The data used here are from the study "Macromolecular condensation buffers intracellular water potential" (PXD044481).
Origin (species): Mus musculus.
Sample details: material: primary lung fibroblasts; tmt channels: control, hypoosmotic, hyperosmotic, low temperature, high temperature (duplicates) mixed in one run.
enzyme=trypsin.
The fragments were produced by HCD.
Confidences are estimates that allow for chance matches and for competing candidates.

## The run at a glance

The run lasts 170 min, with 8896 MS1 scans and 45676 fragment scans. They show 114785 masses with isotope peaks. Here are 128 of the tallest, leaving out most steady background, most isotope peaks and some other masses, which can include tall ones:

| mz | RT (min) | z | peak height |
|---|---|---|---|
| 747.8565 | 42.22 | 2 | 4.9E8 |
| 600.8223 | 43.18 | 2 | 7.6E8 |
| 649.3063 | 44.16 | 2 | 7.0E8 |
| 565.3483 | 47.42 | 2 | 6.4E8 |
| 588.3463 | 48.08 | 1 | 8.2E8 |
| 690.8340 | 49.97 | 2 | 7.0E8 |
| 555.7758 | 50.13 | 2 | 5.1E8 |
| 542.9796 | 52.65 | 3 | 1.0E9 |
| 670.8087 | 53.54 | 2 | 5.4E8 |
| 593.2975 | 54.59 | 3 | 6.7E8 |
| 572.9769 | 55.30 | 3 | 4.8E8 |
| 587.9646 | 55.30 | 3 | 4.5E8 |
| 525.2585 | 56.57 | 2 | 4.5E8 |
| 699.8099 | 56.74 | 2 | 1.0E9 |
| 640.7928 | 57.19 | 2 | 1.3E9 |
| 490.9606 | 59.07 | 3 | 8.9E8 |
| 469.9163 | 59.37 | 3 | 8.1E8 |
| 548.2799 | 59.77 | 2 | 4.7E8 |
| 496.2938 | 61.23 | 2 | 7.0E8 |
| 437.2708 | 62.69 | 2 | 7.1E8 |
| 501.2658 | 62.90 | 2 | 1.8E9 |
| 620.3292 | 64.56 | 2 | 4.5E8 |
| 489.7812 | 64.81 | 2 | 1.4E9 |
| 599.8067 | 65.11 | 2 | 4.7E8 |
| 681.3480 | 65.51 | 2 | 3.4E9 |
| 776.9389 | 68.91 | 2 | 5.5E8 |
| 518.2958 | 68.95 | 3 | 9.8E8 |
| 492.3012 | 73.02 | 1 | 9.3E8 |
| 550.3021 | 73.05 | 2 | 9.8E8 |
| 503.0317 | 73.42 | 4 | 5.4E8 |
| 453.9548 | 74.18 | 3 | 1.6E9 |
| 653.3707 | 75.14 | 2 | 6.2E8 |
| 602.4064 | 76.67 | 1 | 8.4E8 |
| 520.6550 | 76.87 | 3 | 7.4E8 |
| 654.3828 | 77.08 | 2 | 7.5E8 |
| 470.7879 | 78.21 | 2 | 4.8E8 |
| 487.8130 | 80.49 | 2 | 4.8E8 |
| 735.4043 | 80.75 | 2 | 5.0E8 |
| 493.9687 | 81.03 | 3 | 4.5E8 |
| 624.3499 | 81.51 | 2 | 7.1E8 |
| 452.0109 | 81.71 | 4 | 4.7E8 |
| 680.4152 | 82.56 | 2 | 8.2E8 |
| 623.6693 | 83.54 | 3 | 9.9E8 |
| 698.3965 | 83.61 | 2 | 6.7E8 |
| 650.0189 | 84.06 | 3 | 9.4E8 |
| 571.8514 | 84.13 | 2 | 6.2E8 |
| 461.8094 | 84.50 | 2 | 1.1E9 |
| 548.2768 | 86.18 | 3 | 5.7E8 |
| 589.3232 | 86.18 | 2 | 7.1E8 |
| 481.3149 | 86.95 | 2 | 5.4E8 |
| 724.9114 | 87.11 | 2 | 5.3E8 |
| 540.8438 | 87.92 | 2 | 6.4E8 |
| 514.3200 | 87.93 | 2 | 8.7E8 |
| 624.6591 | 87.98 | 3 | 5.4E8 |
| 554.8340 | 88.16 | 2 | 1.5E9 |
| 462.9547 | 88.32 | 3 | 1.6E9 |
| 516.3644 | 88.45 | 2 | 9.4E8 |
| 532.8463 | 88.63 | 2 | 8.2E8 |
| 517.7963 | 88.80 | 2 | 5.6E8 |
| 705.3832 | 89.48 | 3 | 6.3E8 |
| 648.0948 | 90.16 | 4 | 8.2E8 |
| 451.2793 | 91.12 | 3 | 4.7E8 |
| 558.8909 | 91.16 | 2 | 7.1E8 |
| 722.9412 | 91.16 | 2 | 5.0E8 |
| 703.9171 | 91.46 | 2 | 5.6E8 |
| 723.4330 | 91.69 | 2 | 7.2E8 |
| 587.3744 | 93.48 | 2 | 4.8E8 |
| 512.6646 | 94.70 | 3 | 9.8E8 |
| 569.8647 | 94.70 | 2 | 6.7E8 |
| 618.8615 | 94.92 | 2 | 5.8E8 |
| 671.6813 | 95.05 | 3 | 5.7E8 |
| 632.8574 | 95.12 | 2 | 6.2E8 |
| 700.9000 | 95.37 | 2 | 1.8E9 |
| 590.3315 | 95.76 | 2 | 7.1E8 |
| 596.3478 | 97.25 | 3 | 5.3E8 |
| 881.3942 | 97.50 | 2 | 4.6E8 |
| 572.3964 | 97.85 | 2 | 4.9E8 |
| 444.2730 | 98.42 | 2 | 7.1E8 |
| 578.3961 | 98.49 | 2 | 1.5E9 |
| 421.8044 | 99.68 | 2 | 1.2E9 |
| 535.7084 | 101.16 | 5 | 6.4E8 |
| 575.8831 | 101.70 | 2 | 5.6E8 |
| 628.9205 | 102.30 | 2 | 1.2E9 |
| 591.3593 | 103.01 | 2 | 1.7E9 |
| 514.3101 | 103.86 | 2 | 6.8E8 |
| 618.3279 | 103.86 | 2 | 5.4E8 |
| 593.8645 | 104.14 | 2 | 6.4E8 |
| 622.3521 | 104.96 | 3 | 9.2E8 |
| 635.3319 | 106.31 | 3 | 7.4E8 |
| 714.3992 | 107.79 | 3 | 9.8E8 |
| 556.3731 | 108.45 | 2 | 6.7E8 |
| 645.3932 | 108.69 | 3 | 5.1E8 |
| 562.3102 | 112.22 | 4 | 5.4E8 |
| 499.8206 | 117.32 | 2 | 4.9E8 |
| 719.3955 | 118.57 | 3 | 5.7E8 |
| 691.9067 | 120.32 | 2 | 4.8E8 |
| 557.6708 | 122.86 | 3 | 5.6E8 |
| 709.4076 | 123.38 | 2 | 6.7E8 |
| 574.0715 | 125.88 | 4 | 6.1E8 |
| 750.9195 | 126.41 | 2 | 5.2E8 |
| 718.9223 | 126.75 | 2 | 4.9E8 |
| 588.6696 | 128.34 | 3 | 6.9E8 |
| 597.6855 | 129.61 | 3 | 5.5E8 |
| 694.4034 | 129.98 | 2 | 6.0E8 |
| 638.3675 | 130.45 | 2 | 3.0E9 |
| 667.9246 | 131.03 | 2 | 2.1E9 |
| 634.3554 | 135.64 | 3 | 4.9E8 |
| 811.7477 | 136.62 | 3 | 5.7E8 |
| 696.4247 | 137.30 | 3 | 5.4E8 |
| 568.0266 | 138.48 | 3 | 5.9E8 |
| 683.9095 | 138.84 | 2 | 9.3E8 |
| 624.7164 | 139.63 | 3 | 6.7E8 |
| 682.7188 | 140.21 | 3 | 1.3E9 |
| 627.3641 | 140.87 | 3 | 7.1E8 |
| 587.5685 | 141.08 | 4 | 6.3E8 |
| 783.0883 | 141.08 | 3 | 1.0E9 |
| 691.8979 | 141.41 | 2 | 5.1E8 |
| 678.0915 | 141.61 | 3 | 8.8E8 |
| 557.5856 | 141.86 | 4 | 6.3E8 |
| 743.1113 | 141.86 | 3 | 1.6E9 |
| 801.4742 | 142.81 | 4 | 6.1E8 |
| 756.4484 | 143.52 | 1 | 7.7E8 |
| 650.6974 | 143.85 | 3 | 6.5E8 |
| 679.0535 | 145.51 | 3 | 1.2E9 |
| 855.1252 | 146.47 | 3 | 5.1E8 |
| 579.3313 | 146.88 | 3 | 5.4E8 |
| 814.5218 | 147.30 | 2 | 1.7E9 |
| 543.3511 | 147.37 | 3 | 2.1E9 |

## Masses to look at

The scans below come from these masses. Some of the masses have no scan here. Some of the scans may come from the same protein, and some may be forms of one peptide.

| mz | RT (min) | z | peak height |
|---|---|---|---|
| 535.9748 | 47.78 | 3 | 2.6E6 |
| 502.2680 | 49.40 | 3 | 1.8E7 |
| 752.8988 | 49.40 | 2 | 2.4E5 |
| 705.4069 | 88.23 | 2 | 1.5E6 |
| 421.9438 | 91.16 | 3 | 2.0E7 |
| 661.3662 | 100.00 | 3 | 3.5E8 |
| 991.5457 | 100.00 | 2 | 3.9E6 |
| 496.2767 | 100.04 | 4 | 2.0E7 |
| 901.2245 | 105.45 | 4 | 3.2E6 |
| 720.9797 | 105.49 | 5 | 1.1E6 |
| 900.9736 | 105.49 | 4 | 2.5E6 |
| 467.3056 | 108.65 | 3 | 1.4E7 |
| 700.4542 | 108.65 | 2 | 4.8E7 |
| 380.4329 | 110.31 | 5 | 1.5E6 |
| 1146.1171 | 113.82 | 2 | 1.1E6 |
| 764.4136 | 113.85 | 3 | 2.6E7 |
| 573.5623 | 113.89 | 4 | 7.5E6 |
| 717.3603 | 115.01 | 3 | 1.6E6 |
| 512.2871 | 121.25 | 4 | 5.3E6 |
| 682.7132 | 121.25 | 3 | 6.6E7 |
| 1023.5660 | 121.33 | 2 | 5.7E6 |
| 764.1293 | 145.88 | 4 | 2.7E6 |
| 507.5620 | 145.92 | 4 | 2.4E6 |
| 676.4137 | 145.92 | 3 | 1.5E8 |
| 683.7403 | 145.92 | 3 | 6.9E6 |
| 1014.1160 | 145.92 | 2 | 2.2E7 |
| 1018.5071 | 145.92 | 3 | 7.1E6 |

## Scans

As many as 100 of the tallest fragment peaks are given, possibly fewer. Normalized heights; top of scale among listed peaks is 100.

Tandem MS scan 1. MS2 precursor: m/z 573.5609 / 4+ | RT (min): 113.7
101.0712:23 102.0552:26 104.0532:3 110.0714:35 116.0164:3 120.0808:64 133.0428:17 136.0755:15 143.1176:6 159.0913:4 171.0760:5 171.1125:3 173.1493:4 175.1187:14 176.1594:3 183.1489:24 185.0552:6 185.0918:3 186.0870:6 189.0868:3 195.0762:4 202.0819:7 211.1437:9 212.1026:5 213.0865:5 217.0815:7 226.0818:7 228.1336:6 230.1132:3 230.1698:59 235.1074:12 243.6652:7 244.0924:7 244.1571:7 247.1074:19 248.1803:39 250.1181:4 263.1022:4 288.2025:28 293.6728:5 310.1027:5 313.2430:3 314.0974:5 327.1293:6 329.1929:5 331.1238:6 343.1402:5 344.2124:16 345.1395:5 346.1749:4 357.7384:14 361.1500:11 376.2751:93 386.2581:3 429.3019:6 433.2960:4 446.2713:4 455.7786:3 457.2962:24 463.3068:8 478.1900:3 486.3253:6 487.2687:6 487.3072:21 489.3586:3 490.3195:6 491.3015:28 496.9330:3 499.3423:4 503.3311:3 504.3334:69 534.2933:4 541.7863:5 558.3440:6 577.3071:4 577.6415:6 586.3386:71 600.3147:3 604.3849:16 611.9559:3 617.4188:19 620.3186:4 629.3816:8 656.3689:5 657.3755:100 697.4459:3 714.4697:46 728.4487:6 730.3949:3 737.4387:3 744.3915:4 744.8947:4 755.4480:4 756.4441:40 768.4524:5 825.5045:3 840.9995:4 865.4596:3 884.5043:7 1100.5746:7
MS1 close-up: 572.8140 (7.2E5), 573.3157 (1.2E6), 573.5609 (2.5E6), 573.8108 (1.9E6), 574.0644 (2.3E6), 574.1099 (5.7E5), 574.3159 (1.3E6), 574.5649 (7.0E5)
Suggested sequence: [TMT6plex]-NLEAVQTDFSNEPLQK[TMT6plex]
Probability correct: 99%
Source protein: Guanine nucleotide-exchange factor SEC12 (Preb, Q9WUQ2)
Assigned peaks:
Q immonium	101.0712
E immonium	102.0552
F immonium	120.0808
internal AV-CO	143.1176
internal AV	171.1125
internal PL-CO	183.1489
internal TD-CO	189.0868
internal SN	202.0819
internal PL	211.1437
internal QT-H2O	212.1026
internal TD	217.0815
internal NE-H2O	226.0818
internal VQ	228.1336
internal QT	230.1132
tag ion	230.1698
internal FS	235.1074
internal NE	244.0924
y(2)-NH3++	244.1571
internal DF	263.1022
internal QTD-H2O	327.1293
internal SNE	331.1238
b(1)	344.2124
internal QTD	345.1395
y(4)++	357.7384
y(1)	376.2751
a(2)	429.3019
b(2)	457.2962
internal FSNE	478.1900
y(2)-H2O	486.3253
y(2)-NH3	487.3072
y(2)	504.3334
a(3)	558.3440
b(3)	586.3386
y(3)	617.4188
a(4)	629.3816
b(4)	657.3755
y(4)-NH3	697.4459
y(4)	714.4697
a(5)	728.4487
b(5)	756.4441
y(5)-H2O	825.5045
b(6)	884.5043
b(8)	1100.5746

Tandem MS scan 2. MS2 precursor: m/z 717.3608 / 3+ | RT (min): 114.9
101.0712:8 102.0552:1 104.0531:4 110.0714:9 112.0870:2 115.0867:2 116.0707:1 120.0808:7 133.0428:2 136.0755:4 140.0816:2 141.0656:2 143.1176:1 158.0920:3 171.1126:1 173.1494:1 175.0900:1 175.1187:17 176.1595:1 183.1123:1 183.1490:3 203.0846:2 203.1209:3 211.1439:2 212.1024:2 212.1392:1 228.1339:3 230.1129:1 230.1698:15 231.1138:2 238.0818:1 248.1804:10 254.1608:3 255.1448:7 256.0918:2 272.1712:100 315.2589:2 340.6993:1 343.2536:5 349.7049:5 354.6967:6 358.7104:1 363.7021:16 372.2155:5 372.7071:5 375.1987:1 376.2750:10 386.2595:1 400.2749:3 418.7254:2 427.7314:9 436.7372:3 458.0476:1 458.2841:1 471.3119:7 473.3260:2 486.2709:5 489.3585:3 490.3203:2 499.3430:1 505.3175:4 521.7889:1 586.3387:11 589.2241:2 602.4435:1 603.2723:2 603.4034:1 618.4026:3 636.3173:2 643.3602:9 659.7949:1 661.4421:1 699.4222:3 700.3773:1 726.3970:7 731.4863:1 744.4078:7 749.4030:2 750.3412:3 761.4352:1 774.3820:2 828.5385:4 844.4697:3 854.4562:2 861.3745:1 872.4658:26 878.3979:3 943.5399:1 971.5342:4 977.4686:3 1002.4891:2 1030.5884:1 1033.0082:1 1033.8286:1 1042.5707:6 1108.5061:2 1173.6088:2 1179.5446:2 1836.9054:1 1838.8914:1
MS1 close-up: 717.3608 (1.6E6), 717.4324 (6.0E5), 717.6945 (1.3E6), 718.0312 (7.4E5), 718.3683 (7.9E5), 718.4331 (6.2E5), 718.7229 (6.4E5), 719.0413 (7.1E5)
Suggested sequence: [TMT6plex]-IGADGTQVAMVQFTDDPR
Probability correct: 99%
Source protein: Collagen alpha-1(XIV) chain (Col14a1, Q80X19)
Assigned peaks:
Q immonium	101.0712
M immonium	104.0531
R-NH3 immonium	112.0870
F immonium	120.0808
internal VA-CO	143.1176
y(1)-NH3	158.0920
internal VA	171.1126
internal AM-CO	175.0900
y(1)	175.1187
internal AM	203.0846
internal MV-CO	203.1209
internal TQ-H2O	212.1024
internal QV	228.1339
internal TQ	230.1129
tag ion	230.1698
internal MV	231.1138
y(2)-H2O	254.1608
y(2)-NH3	255.1448
y(2)	272.1712
a(1)	315.2589
b(1)	343.2536
b(2)	400.2749
b(3)	471.3119
b(4)	586.3387
y(5)	603.2723
b(5)	643.3602
b(6)-H2O	726.3970
b(6)	744.4078
y(6)	750.3412
a(7)	844.4697
b(7)-H2O	854.4562
y(7)-NH3	861.3745
b(7)	872.4658
y(7)	878.3979
a(8)	943.5399
b(8)	971.5342
y(8)	977.4686
b(9)	1042.5707
y(9)	1108.5061
b(10)	1173.6088
y(10)	1179.5446

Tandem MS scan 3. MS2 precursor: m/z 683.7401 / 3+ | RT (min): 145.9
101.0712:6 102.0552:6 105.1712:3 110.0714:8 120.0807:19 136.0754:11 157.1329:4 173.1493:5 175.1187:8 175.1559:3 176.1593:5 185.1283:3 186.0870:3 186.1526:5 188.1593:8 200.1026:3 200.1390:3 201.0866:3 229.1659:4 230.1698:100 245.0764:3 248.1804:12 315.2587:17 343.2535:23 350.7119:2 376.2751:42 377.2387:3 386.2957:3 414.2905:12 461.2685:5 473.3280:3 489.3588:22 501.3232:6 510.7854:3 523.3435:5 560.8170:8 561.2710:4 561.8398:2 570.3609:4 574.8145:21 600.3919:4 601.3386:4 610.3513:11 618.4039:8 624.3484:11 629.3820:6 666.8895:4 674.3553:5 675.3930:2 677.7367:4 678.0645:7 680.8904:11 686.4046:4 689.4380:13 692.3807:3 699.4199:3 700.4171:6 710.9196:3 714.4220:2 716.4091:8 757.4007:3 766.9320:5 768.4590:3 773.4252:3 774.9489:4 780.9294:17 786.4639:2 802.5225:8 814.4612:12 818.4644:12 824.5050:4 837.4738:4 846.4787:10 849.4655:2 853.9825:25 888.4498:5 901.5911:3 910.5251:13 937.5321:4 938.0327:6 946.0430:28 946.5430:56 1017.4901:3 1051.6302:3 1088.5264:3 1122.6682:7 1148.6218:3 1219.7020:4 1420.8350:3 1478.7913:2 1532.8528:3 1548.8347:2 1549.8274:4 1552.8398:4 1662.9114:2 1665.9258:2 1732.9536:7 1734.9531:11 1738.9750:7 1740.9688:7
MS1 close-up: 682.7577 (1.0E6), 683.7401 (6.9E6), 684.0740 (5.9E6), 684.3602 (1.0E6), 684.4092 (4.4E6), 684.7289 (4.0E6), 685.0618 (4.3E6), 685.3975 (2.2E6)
Suggested sequence: not identified

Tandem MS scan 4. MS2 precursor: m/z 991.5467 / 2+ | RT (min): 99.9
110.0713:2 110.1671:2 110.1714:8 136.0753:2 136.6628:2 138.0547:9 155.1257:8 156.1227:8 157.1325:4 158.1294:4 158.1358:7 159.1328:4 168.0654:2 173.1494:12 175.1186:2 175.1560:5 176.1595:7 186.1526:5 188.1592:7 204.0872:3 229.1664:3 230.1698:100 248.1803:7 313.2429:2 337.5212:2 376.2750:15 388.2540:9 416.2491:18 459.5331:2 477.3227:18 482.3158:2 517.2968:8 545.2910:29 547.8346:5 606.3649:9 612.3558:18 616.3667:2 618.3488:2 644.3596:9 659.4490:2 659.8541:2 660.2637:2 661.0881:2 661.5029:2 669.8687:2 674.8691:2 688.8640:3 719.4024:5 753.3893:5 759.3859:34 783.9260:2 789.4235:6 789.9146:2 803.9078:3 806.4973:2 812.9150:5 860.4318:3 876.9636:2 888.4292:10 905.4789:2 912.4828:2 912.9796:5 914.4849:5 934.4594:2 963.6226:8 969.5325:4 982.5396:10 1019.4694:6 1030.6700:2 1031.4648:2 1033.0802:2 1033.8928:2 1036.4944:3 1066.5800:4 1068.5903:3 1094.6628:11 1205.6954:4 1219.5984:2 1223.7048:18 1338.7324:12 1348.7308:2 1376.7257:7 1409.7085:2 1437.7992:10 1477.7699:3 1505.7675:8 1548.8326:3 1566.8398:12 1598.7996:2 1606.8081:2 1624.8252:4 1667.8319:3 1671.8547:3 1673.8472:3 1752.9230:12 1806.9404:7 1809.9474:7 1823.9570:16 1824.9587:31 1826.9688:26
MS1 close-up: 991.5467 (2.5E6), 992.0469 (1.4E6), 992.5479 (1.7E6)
Suggested sequence: [TMT6plex]-WEVDEMK[TMT6plex]ETK[TMT6plex]
Probability correct: 99%
Source protein: Calnexin (Canx, P35564)
Assigned peaks:
tag ion	230.1698
y(1)	376.2750
a(1)	388.2540
b(1)	416.2491
y(2)	477.3227
a(2)	517.2968
b(2)	545.2910
y(5)++	547.8346
y(3)	606.3649
y(6)++	612.3558
a(3)	616.3667
internal EMK[TMT6plex]	618.3488
b(3)	644.3596
y(7)++	669.8687
b(7)++	688.8640
y(8)++	719.4024
b(8)++	753.3893
b(4)	759.3859
y(9)++	783.9260
b(9)++	803.9078
a(5)	860.4318
b(5)	888.4292
y(4)	963.6226
parent-H2O++	982.5396
b(6)	1019.4694
y(5)	1094.6628
y(6)-H2O	1205.6954
y(6)	1223.7048
y(7)	1338.7324
a(7)	1348.7308
b(7)	1376.7257
y(8)	1437.7992
a(8)	1477.7699
b(8)	1505.7675
y(9)-H2O	1548.8326
y(9)	1566.8398
b(9)	1606.8081

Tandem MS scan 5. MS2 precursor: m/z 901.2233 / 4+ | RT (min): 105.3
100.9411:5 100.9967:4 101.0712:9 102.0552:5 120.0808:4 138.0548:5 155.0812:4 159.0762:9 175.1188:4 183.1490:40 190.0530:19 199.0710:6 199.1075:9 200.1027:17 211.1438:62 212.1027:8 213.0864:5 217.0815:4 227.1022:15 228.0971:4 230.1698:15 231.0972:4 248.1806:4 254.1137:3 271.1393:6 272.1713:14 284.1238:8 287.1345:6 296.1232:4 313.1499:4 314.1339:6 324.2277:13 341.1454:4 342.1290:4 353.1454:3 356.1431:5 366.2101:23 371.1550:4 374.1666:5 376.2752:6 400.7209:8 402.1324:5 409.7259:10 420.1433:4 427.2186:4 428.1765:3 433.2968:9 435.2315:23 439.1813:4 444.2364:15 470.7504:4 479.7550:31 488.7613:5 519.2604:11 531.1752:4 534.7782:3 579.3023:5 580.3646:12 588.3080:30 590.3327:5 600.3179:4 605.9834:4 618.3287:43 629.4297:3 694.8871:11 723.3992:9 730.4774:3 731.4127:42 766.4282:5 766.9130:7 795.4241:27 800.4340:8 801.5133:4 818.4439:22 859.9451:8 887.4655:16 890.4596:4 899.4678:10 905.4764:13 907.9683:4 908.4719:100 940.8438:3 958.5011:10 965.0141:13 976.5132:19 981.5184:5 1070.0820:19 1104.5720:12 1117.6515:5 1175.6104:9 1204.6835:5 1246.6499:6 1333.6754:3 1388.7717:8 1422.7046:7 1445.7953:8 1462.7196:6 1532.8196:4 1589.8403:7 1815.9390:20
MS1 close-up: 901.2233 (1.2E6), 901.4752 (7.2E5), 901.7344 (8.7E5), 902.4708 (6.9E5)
Suggested sequence: [TMT6plex]-DSSVLSSAQAASEPLLPEGSGPSSSQTATK[TMT6plex]PR isolated at M+1
Probability correct: 99%
Source protein: Zinc finger CCCH domain-containing protein 11A (Zc3h11a, Q6NZF1)
Assigned peaks:
Q immonium	101.0712
E immonium	102.0552
internal GP	155.0812
internal SA	159.0762
y(1)	175.1188
internal PL-CO	183.1490
internal SE-H2O	199.0710
internal EP-CO	199.1075
internal AQ	200.1027
internal PL	211.1438
internal SE	217.0815
internal EP	227.1022
tag ion	230.1698
internal AQA	271.1393
y(2)	272.1713
internal PEG	284.1238
internal SAQ	287.1345
internal SEP-H2O	296.1232
internal SEP	314.1339
internal PLL	324.2277
internal PEGS	371.1550
internal SSAQ	374.1666
internal SEPL	427.2186
internal PEGSG	428.1765
b(3)	519.2604
a(4)	590.3327
b(4)-H2O	600.3179
y(16)+++	605.9834
b(4)	618.3287
y(3)	629.4297
y(11)++	694.8871
y(12)++	723.3992
y(4)	730.4774
b(5)	731.4127
y(13)++	766.9130
y(14)++	795.4241
b(6)-H2O	800.4340
y(5)	801.5133
b(6)	818.4439
y(15)++	859.9451
b(7)-H2O	887.4655
y(25)+++	899.4678
b(7)	905.4764
y(16)++	908.4719
b(8)-H2O	958.5011
y(17)++	965.0141
b(8)	976.5132
y(19)++	1070.0820
b(9)	1104.5720
y(8)	1117.6515
b(10)	1175.6104
y(9)	1204.6835
b(11)	1246.6499
b(12)	1333.6754
y(11)	1388.7717
y(12)	1445.7953
b(13)	1462.7196
y(13)	1532.8196
y(14)	1589.8403
y(16)	1815.9390

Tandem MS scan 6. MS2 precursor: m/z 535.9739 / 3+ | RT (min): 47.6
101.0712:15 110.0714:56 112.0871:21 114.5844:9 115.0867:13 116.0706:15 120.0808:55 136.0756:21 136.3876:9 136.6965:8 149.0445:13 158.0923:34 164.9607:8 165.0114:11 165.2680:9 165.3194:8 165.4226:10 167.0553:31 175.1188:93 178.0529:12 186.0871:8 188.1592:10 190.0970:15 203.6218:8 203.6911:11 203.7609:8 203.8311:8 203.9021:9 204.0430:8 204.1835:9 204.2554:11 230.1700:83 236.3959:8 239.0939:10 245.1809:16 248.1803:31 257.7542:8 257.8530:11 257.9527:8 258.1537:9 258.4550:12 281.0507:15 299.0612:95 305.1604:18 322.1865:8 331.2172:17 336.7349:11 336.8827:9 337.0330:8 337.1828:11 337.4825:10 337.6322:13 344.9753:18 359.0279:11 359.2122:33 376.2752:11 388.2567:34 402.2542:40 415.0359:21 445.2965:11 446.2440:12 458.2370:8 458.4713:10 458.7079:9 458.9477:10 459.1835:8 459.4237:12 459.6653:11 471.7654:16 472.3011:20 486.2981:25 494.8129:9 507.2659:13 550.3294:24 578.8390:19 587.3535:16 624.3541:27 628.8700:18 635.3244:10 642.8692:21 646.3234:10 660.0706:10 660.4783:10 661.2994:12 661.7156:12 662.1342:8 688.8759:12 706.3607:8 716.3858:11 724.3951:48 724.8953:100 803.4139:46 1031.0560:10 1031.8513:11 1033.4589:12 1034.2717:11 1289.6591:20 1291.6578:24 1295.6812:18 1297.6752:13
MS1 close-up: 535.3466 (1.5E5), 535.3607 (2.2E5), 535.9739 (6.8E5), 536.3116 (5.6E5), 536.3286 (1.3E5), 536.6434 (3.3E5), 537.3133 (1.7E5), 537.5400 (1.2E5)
Suggested sequence: [TMT6plex]-ESK[TMT6plex]PAQGQFR
Probability correct: 99%
Source protein: Collagen alpha-1(XIV) chain (Col14a1, Q80X19)
Assigned peaks:
Q immonium	101.0712
R-NH3 immonium	112.0871
F immonium	120.0808
y(1)-NH3	158.0923
y(1)	175.1188
tag ion	230.1700
y(2)-NH3	305.1604
y(2)	322.1865
a(1)	331.2172
b(1)	359.2122
b(3)++	402.2542
b(2)	446.2440
b(5)++	486.2981
y(4)	507.2659
b(6)++	550.3294
b(7)++	578.8390
y(9)++	624.3541
y(5)	635.3244
b(8)++	642.8692
y(6)	706.3607
y(7)	803.4139

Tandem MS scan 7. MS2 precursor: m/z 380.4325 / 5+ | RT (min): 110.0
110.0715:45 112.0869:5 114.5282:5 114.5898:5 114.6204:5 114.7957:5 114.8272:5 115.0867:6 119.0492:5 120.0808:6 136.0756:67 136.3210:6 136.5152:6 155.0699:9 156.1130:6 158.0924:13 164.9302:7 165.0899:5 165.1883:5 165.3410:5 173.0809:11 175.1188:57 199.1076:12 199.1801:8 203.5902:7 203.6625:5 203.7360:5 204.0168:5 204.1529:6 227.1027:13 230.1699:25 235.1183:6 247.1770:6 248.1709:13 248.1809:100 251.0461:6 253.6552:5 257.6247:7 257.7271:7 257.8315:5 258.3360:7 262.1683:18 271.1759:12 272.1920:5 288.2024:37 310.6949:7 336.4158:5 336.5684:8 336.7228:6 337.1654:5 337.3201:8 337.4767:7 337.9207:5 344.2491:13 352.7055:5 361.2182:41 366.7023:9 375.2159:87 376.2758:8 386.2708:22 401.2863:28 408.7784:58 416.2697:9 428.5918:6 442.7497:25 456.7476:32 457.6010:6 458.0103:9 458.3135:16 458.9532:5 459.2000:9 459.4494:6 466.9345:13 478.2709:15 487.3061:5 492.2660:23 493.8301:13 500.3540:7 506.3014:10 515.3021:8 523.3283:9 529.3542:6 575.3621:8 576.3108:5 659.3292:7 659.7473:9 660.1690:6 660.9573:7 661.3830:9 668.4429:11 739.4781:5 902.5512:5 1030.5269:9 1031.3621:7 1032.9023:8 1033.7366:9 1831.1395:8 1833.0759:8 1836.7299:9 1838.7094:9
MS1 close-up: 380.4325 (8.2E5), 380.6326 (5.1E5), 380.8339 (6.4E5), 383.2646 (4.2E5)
Suggested sequence: none found

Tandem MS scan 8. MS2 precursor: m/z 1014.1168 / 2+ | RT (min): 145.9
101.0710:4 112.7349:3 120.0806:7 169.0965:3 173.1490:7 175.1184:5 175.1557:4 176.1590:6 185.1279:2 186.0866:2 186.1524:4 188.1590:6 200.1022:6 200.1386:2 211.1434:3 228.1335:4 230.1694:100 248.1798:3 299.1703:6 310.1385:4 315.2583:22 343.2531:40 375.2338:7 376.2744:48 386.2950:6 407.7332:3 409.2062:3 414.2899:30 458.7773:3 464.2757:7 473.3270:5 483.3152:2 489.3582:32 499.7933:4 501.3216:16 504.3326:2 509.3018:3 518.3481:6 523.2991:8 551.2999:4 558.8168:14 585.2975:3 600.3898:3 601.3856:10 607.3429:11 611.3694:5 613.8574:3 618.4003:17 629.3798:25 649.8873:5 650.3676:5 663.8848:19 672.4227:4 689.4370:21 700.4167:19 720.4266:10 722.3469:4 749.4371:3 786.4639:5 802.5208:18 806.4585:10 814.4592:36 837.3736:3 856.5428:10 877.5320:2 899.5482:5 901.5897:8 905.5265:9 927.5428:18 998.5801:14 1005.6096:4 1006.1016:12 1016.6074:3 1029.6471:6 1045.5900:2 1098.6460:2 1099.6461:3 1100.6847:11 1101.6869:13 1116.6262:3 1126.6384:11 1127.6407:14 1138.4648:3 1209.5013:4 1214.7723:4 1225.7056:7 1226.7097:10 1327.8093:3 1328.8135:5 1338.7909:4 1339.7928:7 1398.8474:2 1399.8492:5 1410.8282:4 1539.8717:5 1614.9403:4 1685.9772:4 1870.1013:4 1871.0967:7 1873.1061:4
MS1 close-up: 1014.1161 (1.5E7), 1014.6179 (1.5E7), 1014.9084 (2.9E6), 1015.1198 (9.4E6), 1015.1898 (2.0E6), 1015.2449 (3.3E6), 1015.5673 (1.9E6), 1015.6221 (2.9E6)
Suggested sequence: [TMT6plex]-LASQANIAQVLAELK[TMT6plex]
Probability correct: 99%
Source protein: AP-2 complex subunit beta (Ap2b1, Q9DBG3) (or a close relative)
Assigned peaks:
Q immonium	101.0710
internal IA	185.1279
internal AN	186.0866
internal QA	200.1022
internal NI-CO	200.1386
internal NI	228.1335
tag ion	230.1694
internal ANI	299.1703
a(1)	315.2583
b(1)	343.2531
y(1)	376.2744
a(2)	386.2950
b(2)	414.2899
a(3)	473.3270
b(3)-H2O	483.3152
y(2)	489.3582
b(3)	501.3216
y(3)-H2O	600.3898
a(4)	601.3856
b(4)-H2O	611.3694
y(3)	618.4003
b(4)	629.3798
a(5)	672.4227
y(4)	689.4370
b(5)	700.4167
a(6)	786.4639
y(5)	802.5208
b(6)	814.4592
a(7)	899.5482
y(6)	901.5897
b(7)	927.5428
b(8)	998.5801
parent-NH3++	1005.6096
y(7)	1029.6471
a(9)	1098.6460
a(9) isotope	1099.6461
y(8)	1100.6847
y(8) isotope	1101.6869
b(9)	1126.6384
b(9) isotope	1127.6407
b(10)	1225.7056
b(10) isotope	1226.7097
y(10)	1327.8093
b(11)	1338.7909
y(11)	1398.8474

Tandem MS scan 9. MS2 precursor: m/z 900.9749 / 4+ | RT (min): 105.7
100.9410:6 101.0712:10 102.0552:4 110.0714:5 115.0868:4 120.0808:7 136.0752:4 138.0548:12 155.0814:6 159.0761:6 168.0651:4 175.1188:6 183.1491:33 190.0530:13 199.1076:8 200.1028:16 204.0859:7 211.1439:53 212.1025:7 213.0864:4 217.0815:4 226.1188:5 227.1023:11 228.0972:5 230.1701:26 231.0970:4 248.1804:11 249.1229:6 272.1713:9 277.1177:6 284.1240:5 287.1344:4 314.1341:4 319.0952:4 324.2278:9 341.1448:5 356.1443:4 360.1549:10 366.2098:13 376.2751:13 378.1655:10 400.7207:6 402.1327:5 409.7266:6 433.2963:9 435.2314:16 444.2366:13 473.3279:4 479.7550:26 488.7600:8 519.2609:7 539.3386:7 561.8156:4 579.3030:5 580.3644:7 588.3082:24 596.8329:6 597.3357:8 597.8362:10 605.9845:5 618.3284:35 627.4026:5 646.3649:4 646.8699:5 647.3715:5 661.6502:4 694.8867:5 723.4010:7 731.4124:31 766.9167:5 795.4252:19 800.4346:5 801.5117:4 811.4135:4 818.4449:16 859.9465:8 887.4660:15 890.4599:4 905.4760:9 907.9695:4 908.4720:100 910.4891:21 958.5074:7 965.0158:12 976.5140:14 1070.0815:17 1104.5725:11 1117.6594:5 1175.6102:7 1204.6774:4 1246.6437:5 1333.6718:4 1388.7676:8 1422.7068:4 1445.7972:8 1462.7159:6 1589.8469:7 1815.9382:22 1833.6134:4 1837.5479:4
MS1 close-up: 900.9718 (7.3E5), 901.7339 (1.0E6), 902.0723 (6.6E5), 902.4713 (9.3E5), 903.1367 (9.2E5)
Suggested sequence: [TMT6plex]-DSSVLSSAQAASEPLLPEGSGPSSSQTATK[TMT6plex]PR
Probability correct: 99%
Source protein: Zinc finger CCCH domain-containing protein 11A (Zc3h11a, Q6NZF1)
Assigned peaks:
Q immonium	101.0712
E immonium	102.0552
internal GP	155.0814
internal SA	159.0761
y(1)	175.1188
internal PL-CO	183.1491
internal EP-CO	199.1076
internal AQ	200.1028
internal PL	211.1439
internal SE	217.0815
internal EP	227.1023
tag ion	230.1701
y(2)	272.1713
internal PEG	284.1240
internal SAQ	287.1344
internal SEP	314.1341
internal PLL	324.2278
b(3)	519.2609
y(16)+++	605.9845
b(4)	618.3284
internal ATK[TMT6plex]P	627.4026
y(10)++	646.3649
y(10)++ isotope	646.8699
y(10)++ 2nd isotope	647.3715
y(11)++	694.8867
y(12)++	723.4010
b(5)	731.4124
y(13)++	766.9167
y(14)++	795.4252
b(6)-H2O	800.4346
y(5)	801.5117
b(6)	818.4449
y(15)++	859.9465
b(7)-H2O	887.4660
b(7)	905.4760
y(16)++	908.4720
b(8)-H2O	958.5074
y(17)++	965.0158
b(8)	976.5140
y(19)++	1070.0815
b(9)	1104.5725
y(8)	1117.6594
b(10)	1175.6102
y(9)	1204.6774
b(11)	1246.6437
b(12)	1333.6718
y(11)	1388.7676
y(12)	1445.7972
b(13)	1462.7159
y(14)	1589.8469
y(16)	1815.9382

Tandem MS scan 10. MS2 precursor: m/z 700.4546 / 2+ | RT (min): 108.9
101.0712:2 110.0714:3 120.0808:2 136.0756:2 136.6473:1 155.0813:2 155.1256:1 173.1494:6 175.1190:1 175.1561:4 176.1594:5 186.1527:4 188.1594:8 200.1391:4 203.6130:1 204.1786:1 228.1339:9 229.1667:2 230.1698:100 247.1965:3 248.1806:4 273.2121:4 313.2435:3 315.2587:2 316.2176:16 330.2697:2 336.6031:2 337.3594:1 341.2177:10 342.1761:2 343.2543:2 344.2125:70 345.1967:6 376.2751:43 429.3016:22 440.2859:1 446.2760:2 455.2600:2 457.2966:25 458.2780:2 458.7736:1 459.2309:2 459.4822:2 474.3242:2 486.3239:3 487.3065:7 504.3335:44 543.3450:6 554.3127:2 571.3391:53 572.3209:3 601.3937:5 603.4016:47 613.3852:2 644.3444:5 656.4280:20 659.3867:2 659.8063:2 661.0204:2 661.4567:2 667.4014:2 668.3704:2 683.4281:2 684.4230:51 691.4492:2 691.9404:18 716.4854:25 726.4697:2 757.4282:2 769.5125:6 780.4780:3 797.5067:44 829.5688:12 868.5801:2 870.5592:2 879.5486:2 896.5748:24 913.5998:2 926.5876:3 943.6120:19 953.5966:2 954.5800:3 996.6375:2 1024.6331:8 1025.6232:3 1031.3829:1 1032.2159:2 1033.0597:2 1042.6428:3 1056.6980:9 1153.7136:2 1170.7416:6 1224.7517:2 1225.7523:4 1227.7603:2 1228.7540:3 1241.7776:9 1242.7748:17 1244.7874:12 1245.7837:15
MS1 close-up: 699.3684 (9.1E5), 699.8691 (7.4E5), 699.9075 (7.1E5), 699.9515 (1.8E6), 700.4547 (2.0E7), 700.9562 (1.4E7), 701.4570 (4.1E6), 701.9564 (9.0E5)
Suggested sequence: [TMT6plex]-NINLIVQK[TMT6plex]
Probability correct: 99%
Source protein: AP-2 complex subunit beta (Ap2b1, Q9DBG3) (or a close relative)
Assigned peaks:
Q immonium	101.0712
internal IN-CO	200.1391
internal IN	228.1339
tag ion	230.1698
a(1)	316.2176
internal INL	341.2177
b(1)	344.2125
y(1)	376.2751
a(2)	429.3016
internal NLIV	440.2859
b(2)	457.2966
y(2)-H2O	486.3239
y(2)-NH3	487.3065
y(2)	504.3335
a(3)	543.3450
b(3)-NH3	554.3127
b(3)	571.3391
y(3)	603.4016
a(4)	656.4280
b(4)-NH3	667.4014
b(4)	684.4230
parent-H2O++	691.4492
parent-NH3++	691.9404
y(4)	716.4854
a(5)	769.5125
b(5)-NH3	780.4780
b(5)	797.5067
y(5)	829.5688
a(6)	868.5801
b(6)-NH3	879.5486
b(6)	896.5748
y(6)-NH3	926.5876
y(6)	943.6120
a(7)	996.6375
b(7)	1024.6331
y(7)	1056.6980

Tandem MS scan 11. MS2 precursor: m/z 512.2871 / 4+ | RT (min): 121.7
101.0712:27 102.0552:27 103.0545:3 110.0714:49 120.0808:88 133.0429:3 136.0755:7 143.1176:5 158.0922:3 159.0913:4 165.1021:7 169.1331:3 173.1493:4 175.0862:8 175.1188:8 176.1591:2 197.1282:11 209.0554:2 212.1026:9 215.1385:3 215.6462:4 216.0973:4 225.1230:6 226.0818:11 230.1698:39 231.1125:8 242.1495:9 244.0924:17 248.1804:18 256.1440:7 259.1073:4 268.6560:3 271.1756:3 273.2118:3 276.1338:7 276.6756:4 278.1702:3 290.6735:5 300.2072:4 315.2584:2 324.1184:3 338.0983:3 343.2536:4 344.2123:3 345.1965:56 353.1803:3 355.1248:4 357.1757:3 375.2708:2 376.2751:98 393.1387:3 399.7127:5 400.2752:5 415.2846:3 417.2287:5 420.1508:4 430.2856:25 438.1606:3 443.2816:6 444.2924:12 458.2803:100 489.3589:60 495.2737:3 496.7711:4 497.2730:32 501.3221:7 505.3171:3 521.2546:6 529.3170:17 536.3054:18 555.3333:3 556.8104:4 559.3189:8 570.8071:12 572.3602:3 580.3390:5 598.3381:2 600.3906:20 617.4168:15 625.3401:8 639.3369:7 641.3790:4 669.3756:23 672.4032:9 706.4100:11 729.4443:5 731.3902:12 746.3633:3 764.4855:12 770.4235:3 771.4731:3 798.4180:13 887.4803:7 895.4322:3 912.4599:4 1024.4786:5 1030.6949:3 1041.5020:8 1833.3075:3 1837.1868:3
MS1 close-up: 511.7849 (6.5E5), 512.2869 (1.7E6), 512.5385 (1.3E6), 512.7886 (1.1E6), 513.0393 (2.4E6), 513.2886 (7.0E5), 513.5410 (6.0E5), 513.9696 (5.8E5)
Suggested sequence: [TMT6plex]-DIPNENELQFQIK[TMT6plex]
Probability correct: 99%
Source protein: AP-2 complex subunit beta (Ap2b1, Q9DBG3)
Assigned peaks:
Q immonium	101.0712
E immonium	102.0552
F immonium	120.0808
internal PN	212.1026
internal NE-CO	216.0973
internal NE-H2O	226.0818
tag ion	230.1698
internal LQ	242.1495
internal NE	244.0924
internal QF	276.1338
b(1)	345.1965
internal NEL	357.1757
y(1)	376.2751
a(2)	430.2856
b(2)	458.2803
y(2)	489.3589
b(3)	555.3333
y(3)-NH3	600.3906
y(3)	617.4168
a(4)	641.3790
b(4)	669.3756
y(4)	764.4855
a(5)	770.4235
b(5)	798.4180
b(6)-NH3	895.4322
b(6)	912.4599
b(7)-NH3	1024.4786
b(7)	1041.5020

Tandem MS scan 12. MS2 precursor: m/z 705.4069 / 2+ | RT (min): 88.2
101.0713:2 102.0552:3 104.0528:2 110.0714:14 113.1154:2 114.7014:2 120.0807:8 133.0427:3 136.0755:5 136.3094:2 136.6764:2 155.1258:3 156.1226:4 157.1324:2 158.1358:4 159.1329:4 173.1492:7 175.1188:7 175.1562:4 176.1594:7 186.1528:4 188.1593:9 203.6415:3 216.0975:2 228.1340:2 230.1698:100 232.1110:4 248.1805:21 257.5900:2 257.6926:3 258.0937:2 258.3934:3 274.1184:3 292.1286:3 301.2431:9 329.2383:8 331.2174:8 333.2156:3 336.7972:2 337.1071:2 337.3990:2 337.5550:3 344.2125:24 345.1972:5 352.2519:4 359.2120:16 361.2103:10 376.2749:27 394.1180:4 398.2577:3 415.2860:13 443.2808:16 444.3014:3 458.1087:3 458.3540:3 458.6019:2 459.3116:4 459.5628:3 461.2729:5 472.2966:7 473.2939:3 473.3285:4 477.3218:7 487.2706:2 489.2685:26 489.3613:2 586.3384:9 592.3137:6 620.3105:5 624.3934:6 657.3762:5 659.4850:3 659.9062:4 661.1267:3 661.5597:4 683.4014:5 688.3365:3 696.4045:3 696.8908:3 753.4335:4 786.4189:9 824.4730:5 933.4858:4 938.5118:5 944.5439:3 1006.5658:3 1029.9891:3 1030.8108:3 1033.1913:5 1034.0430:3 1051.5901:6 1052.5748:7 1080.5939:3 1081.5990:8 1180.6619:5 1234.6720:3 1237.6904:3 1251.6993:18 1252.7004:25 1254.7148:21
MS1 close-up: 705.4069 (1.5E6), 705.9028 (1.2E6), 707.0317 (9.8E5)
Suggested sequence: [TMT6plex]-ELNAEFTK[TMT6plex]
Probability correct: 99%
Source protein: Chitinase-3-like protein 1 (Chi3l1, Q61362)
Assigned peaks:
E immonium	102.0552
F immonium	120.0807
tag ion	230.1698
a(1)	331.2174
b(1)	359.2120
y(1)	376.2749
a(2)	444.3014
y(2)-H2O	459.3116
b(2)	472.2966
y(2)	477.3218
b(3)	586.3384
y(3)	624.3934
b(4)	657.3762
parent-H2O++	696.4045
parent-NH3++	696.8908
y(4)	753.4335
b(5)	786.4189
y(5)	824.4730
b(6)	933.4858
y(6)	938.5118
y(7)	1051.5901

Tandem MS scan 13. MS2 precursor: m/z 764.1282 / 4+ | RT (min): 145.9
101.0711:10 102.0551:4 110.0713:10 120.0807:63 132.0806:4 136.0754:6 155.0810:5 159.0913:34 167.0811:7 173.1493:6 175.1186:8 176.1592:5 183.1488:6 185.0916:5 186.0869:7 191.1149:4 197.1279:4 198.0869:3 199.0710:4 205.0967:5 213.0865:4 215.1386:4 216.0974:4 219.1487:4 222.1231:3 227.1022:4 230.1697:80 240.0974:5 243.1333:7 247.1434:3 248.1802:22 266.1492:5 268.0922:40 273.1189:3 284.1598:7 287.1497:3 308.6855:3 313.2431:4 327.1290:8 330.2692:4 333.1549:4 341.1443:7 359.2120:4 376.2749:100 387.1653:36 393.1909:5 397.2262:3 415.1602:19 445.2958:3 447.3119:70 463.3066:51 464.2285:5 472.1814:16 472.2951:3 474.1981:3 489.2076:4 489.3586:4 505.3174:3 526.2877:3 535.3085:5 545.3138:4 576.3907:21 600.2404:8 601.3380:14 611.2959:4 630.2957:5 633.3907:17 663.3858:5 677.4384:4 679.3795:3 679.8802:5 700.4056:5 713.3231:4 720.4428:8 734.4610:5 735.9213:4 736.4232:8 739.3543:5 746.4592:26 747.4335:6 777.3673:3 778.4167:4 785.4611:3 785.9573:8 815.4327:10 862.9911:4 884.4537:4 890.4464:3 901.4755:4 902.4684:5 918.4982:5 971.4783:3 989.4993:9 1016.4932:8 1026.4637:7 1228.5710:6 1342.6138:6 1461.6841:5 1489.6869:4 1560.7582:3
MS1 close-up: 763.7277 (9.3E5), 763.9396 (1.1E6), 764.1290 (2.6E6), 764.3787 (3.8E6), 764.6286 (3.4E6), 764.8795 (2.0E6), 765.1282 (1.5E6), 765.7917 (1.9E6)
Suggested sequence: [TMT6plex]-EIEVDSSPSVLEILDTAGTEQFASMR
Probability correct: 90%
Source protein: Ras-related protein Rap-2a (Rap2a, Q80ZJ1) (or a close relative)
Assigned peaks:
Q immonium	101.0711
E immonium	102.0551
F immonium	120.0807
y(1)	175.1186
tag ion	230.1697
b(1)	359.2120
y(3)	393.1909
y(4)	464.2285
b(2)	472.2951
b(3)	601.3380
y(5)	611.2959
b(4)	700.4056
y(6)	739.3543
b(5)	815.4327
b(6)-H2O	884.4537
b(6)	902.4684
b(7)-H2O	971.4783
b(7)	989.4993
y(9)	1026.4637

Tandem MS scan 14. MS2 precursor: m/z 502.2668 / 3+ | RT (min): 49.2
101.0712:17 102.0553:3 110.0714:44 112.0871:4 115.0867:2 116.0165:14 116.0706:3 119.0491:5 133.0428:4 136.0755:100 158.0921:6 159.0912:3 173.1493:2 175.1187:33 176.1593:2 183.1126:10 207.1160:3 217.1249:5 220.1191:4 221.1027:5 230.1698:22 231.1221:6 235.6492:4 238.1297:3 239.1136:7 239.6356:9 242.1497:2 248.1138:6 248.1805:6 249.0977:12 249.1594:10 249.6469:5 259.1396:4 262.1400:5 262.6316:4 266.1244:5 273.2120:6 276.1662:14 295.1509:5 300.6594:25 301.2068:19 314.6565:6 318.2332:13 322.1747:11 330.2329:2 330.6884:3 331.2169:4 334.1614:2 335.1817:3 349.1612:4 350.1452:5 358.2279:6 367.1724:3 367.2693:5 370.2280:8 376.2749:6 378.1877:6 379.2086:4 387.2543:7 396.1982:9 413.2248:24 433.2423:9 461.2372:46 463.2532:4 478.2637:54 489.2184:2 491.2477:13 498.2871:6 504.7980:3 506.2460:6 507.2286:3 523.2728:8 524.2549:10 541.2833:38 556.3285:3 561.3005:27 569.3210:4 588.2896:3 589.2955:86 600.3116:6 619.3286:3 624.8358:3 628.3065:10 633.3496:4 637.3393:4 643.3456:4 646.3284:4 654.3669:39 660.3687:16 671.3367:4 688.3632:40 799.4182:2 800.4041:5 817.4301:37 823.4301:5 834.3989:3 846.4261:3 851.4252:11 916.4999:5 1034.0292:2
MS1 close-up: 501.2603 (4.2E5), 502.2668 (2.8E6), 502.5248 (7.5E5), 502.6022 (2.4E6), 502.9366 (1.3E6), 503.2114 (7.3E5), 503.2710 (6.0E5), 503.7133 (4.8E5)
Suggested sequence: [TMT6plex]-AC[Carbamidomethyl]QVYIQHTR
Probability correct: 99%
Source protein: Protein flightless-1 homolog (Flii, Q9JJ28)
Assigned peaks:
Q immonium	101.0712
H immonium	110.0714
R-NH3 immonium	112.0871
C(cam) immonium	133.0428
Y immonium	136.0755
y(1)-NH3	158.0921
y(1)	175.1187
y(3)++	207.1160
internal HT-H2O	221.1027
tag ion	230.1698
internal QH-CO	238.1297
internal HT	239.1136
internal IQ	242.1497
y(2)-NH3	259.1396
y(4)-H2O++	262.1400
y(4)-NH3++	262.6316
internal QH	266.1244
a(1)	273.2120
y(2)	276.1662
b(1)	301.2068
internal QHT-H2O	349.1612
internal QHT	367.1724
internal IQH	379.2086
y(3)-NH3	396.1982
y(3)	413.2248
a(2)	433.2423
b(2)	461.2372
y(4)-H2O	523.2728
y(4)-NH3	524.2549
y(4)	541.2833
a(3)	561.3005
b(3)	589.2955
y(5)-NH3	637.3393
y(5)	654.3669
a(4)	660.3687
b(4)-NH3	671.3367
b(4)	688.3632
y(6)-H2O	799.4182
y(6)-NH3	800.4041
y(6)	817.4301
a(5)	823.4301
b(5)-NH3	834.3989
b(5)	851.4252
y(7)	916.4999

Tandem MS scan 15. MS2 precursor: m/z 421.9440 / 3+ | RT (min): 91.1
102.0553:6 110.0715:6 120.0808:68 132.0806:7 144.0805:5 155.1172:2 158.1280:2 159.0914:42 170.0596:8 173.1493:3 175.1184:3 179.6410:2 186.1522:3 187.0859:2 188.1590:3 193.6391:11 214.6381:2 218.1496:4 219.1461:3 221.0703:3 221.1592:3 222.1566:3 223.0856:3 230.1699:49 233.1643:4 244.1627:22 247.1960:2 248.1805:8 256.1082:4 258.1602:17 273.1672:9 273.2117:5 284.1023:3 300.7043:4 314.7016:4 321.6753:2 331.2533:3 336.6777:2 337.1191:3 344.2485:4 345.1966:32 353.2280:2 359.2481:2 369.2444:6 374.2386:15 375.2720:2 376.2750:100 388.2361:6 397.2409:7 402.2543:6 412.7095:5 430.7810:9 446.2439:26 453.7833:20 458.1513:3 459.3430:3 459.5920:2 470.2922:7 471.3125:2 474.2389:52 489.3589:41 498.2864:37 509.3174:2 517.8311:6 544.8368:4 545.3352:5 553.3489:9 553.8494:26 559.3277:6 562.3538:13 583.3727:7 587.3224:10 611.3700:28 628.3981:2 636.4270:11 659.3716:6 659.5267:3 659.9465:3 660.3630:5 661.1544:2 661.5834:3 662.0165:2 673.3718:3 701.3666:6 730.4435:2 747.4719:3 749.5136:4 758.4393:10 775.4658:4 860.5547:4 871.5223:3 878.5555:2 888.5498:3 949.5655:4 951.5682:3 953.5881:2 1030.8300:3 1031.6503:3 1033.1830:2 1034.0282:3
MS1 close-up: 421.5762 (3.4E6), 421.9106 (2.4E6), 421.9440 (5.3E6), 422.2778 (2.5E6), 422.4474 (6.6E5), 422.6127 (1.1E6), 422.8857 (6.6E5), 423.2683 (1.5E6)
Suggested sequence: NK[TMT6plex]VGFLK[TMT6plex]
Probability correct: 65%
Other contenders: none of these, 35%
Source protein: Chitinase-3-like protein 1 (Chi3l1, Q61362), if the peptide is right
Assigned peaks:
F immonium	120.0808
tag ion	230.1699
b(4)++	314.7016
y(1)-NH3	359.2481
y(1)	376.2750
b(5)++	388.2361
y(2)	489.3589
b(4)-NH3	611.3700
b(4)	628.3981
y(3)	636.4270
a(5)	747.4719
b(5)-NH3	758.4393
b(5)	775.4658
a(6)	860.5547
b(6)-NH3	871.5223
b(6)	888.5498

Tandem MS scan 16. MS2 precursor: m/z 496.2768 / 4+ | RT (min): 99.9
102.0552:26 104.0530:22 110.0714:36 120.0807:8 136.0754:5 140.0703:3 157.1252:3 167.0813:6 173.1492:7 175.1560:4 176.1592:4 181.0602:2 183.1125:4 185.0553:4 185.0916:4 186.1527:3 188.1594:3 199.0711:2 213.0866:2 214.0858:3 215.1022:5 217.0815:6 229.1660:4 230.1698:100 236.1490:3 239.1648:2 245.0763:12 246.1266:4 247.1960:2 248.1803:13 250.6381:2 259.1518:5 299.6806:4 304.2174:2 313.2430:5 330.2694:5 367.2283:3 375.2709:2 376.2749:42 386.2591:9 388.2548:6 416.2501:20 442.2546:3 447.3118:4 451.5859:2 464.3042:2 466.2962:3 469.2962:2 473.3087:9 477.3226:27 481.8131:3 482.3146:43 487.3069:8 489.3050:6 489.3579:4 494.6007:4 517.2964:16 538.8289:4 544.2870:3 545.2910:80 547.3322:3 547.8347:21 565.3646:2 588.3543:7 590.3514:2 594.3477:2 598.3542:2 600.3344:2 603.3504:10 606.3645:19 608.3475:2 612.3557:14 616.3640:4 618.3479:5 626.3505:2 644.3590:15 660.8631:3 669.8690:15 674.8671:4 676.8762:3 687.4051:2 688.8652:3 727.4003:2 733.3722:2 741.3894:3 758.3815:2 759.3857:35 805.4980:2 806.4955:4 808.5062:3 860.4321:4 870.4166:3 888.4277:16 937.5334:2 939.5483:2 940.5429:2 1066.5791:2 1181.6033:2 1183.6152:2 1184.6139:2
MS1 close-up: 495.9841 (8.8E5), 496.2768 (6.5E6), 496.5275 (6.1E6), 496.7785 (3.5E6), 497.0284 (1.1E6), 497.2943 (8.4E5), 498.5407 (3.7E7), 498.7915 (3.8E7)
Same neutral mass as scan 4, at another charge and at about the same time. Recurring here: that scan's b(5), b(7)++, y(1), y(2), y(3), y(5)++, y(6)++ and y(7)++.
Suggested sequence: [TMT6plex]-WEVDEMK[TMT6plex]ETK[TMT6plex]
Probability correct: 99%
Source protein: Calnexin (Canx, P35564)
Assigned peaks:
E immonium	102.0552
M immonium	104.0530
internal VD	215.1022
internal DE-CO	217.0815
tag ion	230.1698
y(2)++	239.1648
internal DE	245.0763
y(1)	376.2749
a(1)	388.2548
b(1)	416.2501
internal K[TMT6plex]E-H2O	469.2962
y(4)-H2O++	473.3087
y(2)	477.3226
y(4)++	482.3146
internal K[TMT6plex]E	487.3069
internal MK[TMT6plex]	489.3050
a(2)	517.2964
y(5)-H2O++	538.8289
b(2)	545.2910
y(5)++	547.8347
y(3)-H2O	588.3543
internal EMK[TMT6plex]-H2O	600.3344
y(6)-H2O++	603.3504
y(3)	606.3645
y(6)++	612.3557
a(3)	616.3640
internal EMK[TMT6plex]	618.3479
b(3)-H2O	626.3505
b(3)	644.3590
y(7)-H2O++	660.8631
y(7)++	669.8690
b(7)++	688.8652
internal DEMK[TMT6plex]	733.3722
b(4)	759.3857
a(5)	860.4321
b(5)-H2O	870.4166
b(5)	888.4277

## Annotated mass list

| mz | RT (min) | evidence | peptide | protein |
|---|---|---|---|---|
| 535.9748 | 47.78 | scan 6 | [TMT6plex]-ESK[TMT6plex]PAQGQFR | Col14a1 |
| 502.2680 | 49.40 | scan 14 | [TMT6plex]-AC[Carbamidomethyl]QVYIQHTR | Flii |
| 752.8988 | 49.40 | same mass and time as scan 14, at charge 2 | [TMT6plex]-AC[Carbamidomethyl]QVYIQHTR | Flii |
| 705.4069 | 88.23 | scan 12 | [TMT6plex]-ELNAEFTK[TMT6plex] | Chi3l1 |
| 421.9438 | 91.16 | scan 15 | NK[TMT6plex]VGFLK[TMT6plex] (uncertain) | Chi3l1, if the peptide is right |
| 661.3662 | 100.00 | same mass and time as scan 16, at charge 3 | [TMT6plex]-WEVDEMK[TMT6plex]ETK[TMT6plex] | Canx |
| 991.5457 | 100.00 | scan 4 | [TMT6plex]-WEVDEMK[TMT6plex]ETK[TMT6plex] | Canx |
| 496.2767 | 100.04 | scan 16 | [TMT6plex]-WEVDEMK[TMT6plex]ETK[TMT6plex] | Canx |
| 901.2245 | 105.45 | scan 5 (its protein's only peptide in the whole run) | [TMT6plex]-DSSVLSSAQAASEPLLPEGSGPSSSQTATK[TMT6plex]PR isolated at M+1 | Zc3h11a (rests on one peptide) |
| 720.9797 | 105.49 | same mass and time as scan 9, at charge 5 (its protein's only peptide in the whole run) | [TMT6plex]-DSSVLSSAQAASEPLLPEGSGPSSSQTATK[TMT6plex]PR | Zc3h11a (rests on one peptide) |
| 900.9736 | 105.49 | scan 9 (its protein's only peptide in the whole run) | [TMT6plex]-DSSVLSSAQAASEPLLPEGSGPSSSQTATK[TMT6plex]PR | Zc3h11a (rests on one peptide) |
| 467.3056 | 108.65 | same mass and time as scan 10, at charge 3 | [TMT6plex]-NINLIVQK[TMT6plex] | Ap2b1 (or a close relative) |
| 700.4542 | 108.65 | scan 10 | [TMT6plex]-NINLIVQK[TMT6plex] | Ap2b1 (or a close relative) |
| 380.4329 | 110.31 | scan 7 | unknown | - |
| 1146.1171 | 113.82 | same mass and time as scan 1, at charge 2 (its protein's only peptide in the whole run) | [TMT6plex]-NLEAVQTDFSNEPLQK[TMT6plex] | Preb (rests on one peptide) |
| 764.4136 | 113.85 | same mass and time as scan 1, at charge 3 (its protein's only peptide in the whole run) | [TMT6plex]-NLEAVQTDFSNEPLQK[TMT6plex] | Preb (rests on one peptide) |
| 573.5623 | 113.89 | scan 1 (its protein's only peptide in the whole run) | [TMT6plex]-NLEAVQTDFSNEPLQK[TMT6plex] | Preb (rests on one peptide) |
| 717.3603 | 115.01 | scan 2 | [TMT6plex]-IGADGTQVAMVQFTDDPR | Col14a1 |
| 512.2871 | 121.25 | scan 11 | [TMT6plex]-DIPNENELQFQIK[TMT6plex] | Ap2b1 |
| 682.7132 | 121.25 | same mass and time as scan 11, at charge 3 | [TMT6plex]-DIPNENELQFQIK[TMT6plex] | Ap2b1 |
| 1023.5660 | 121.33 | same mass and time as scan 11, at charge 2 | [TMT6plex]-DIPNENELQFQIK[TMT6plex] | Ap2b1 |
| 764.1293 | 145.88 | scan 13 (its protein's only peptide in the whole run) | [TMT6plex]-EIEVDSSPSVLEILDTAGTEQFASMR | Rap2a (or a close relative) (rests on one peptide) |
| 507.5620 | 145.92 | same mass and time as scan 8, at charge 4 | [TMT6plex]-LASQANIAQVLAELK[TMT6plex] | Ap2b1 (or a close relative) |
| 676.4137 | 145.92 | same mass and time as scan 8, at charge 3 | [TMT6plex]-LASQANIAQVLAELK[TMT6plex] | Ap2b1 (or a close relative) |
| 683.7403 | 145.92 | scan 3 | unknown | - |
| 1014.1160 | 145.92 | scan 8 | [TMT6plex]-LASQANIAQVLAELK[TMT6plex] | Ap2b1 (or a close relative) |
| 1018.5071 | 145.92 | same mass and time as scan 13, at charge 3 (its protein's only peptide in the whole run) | [TMT6plex]-EIEVDSSPSVLEILDTAGTEQFASMR | Rap2a (or a close relative) (rests on one peptide) |

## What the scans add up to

- Scans 2 and 6: 2 peptides of Collagen alpha-1(XIV) chain (Col14a1, Q80X19). These scans cover residues 107-116 and 1066-1083 of its 1797 residues.
- Scans 8, 10 and 11: 3 peptides of AP-2 complex subunit beta (Ap2b1, Q9DBG3). These scans cover residues 305-312, 345-359 and 843-855 of its 937 residues. 2 of the peptides could also come from a close relative.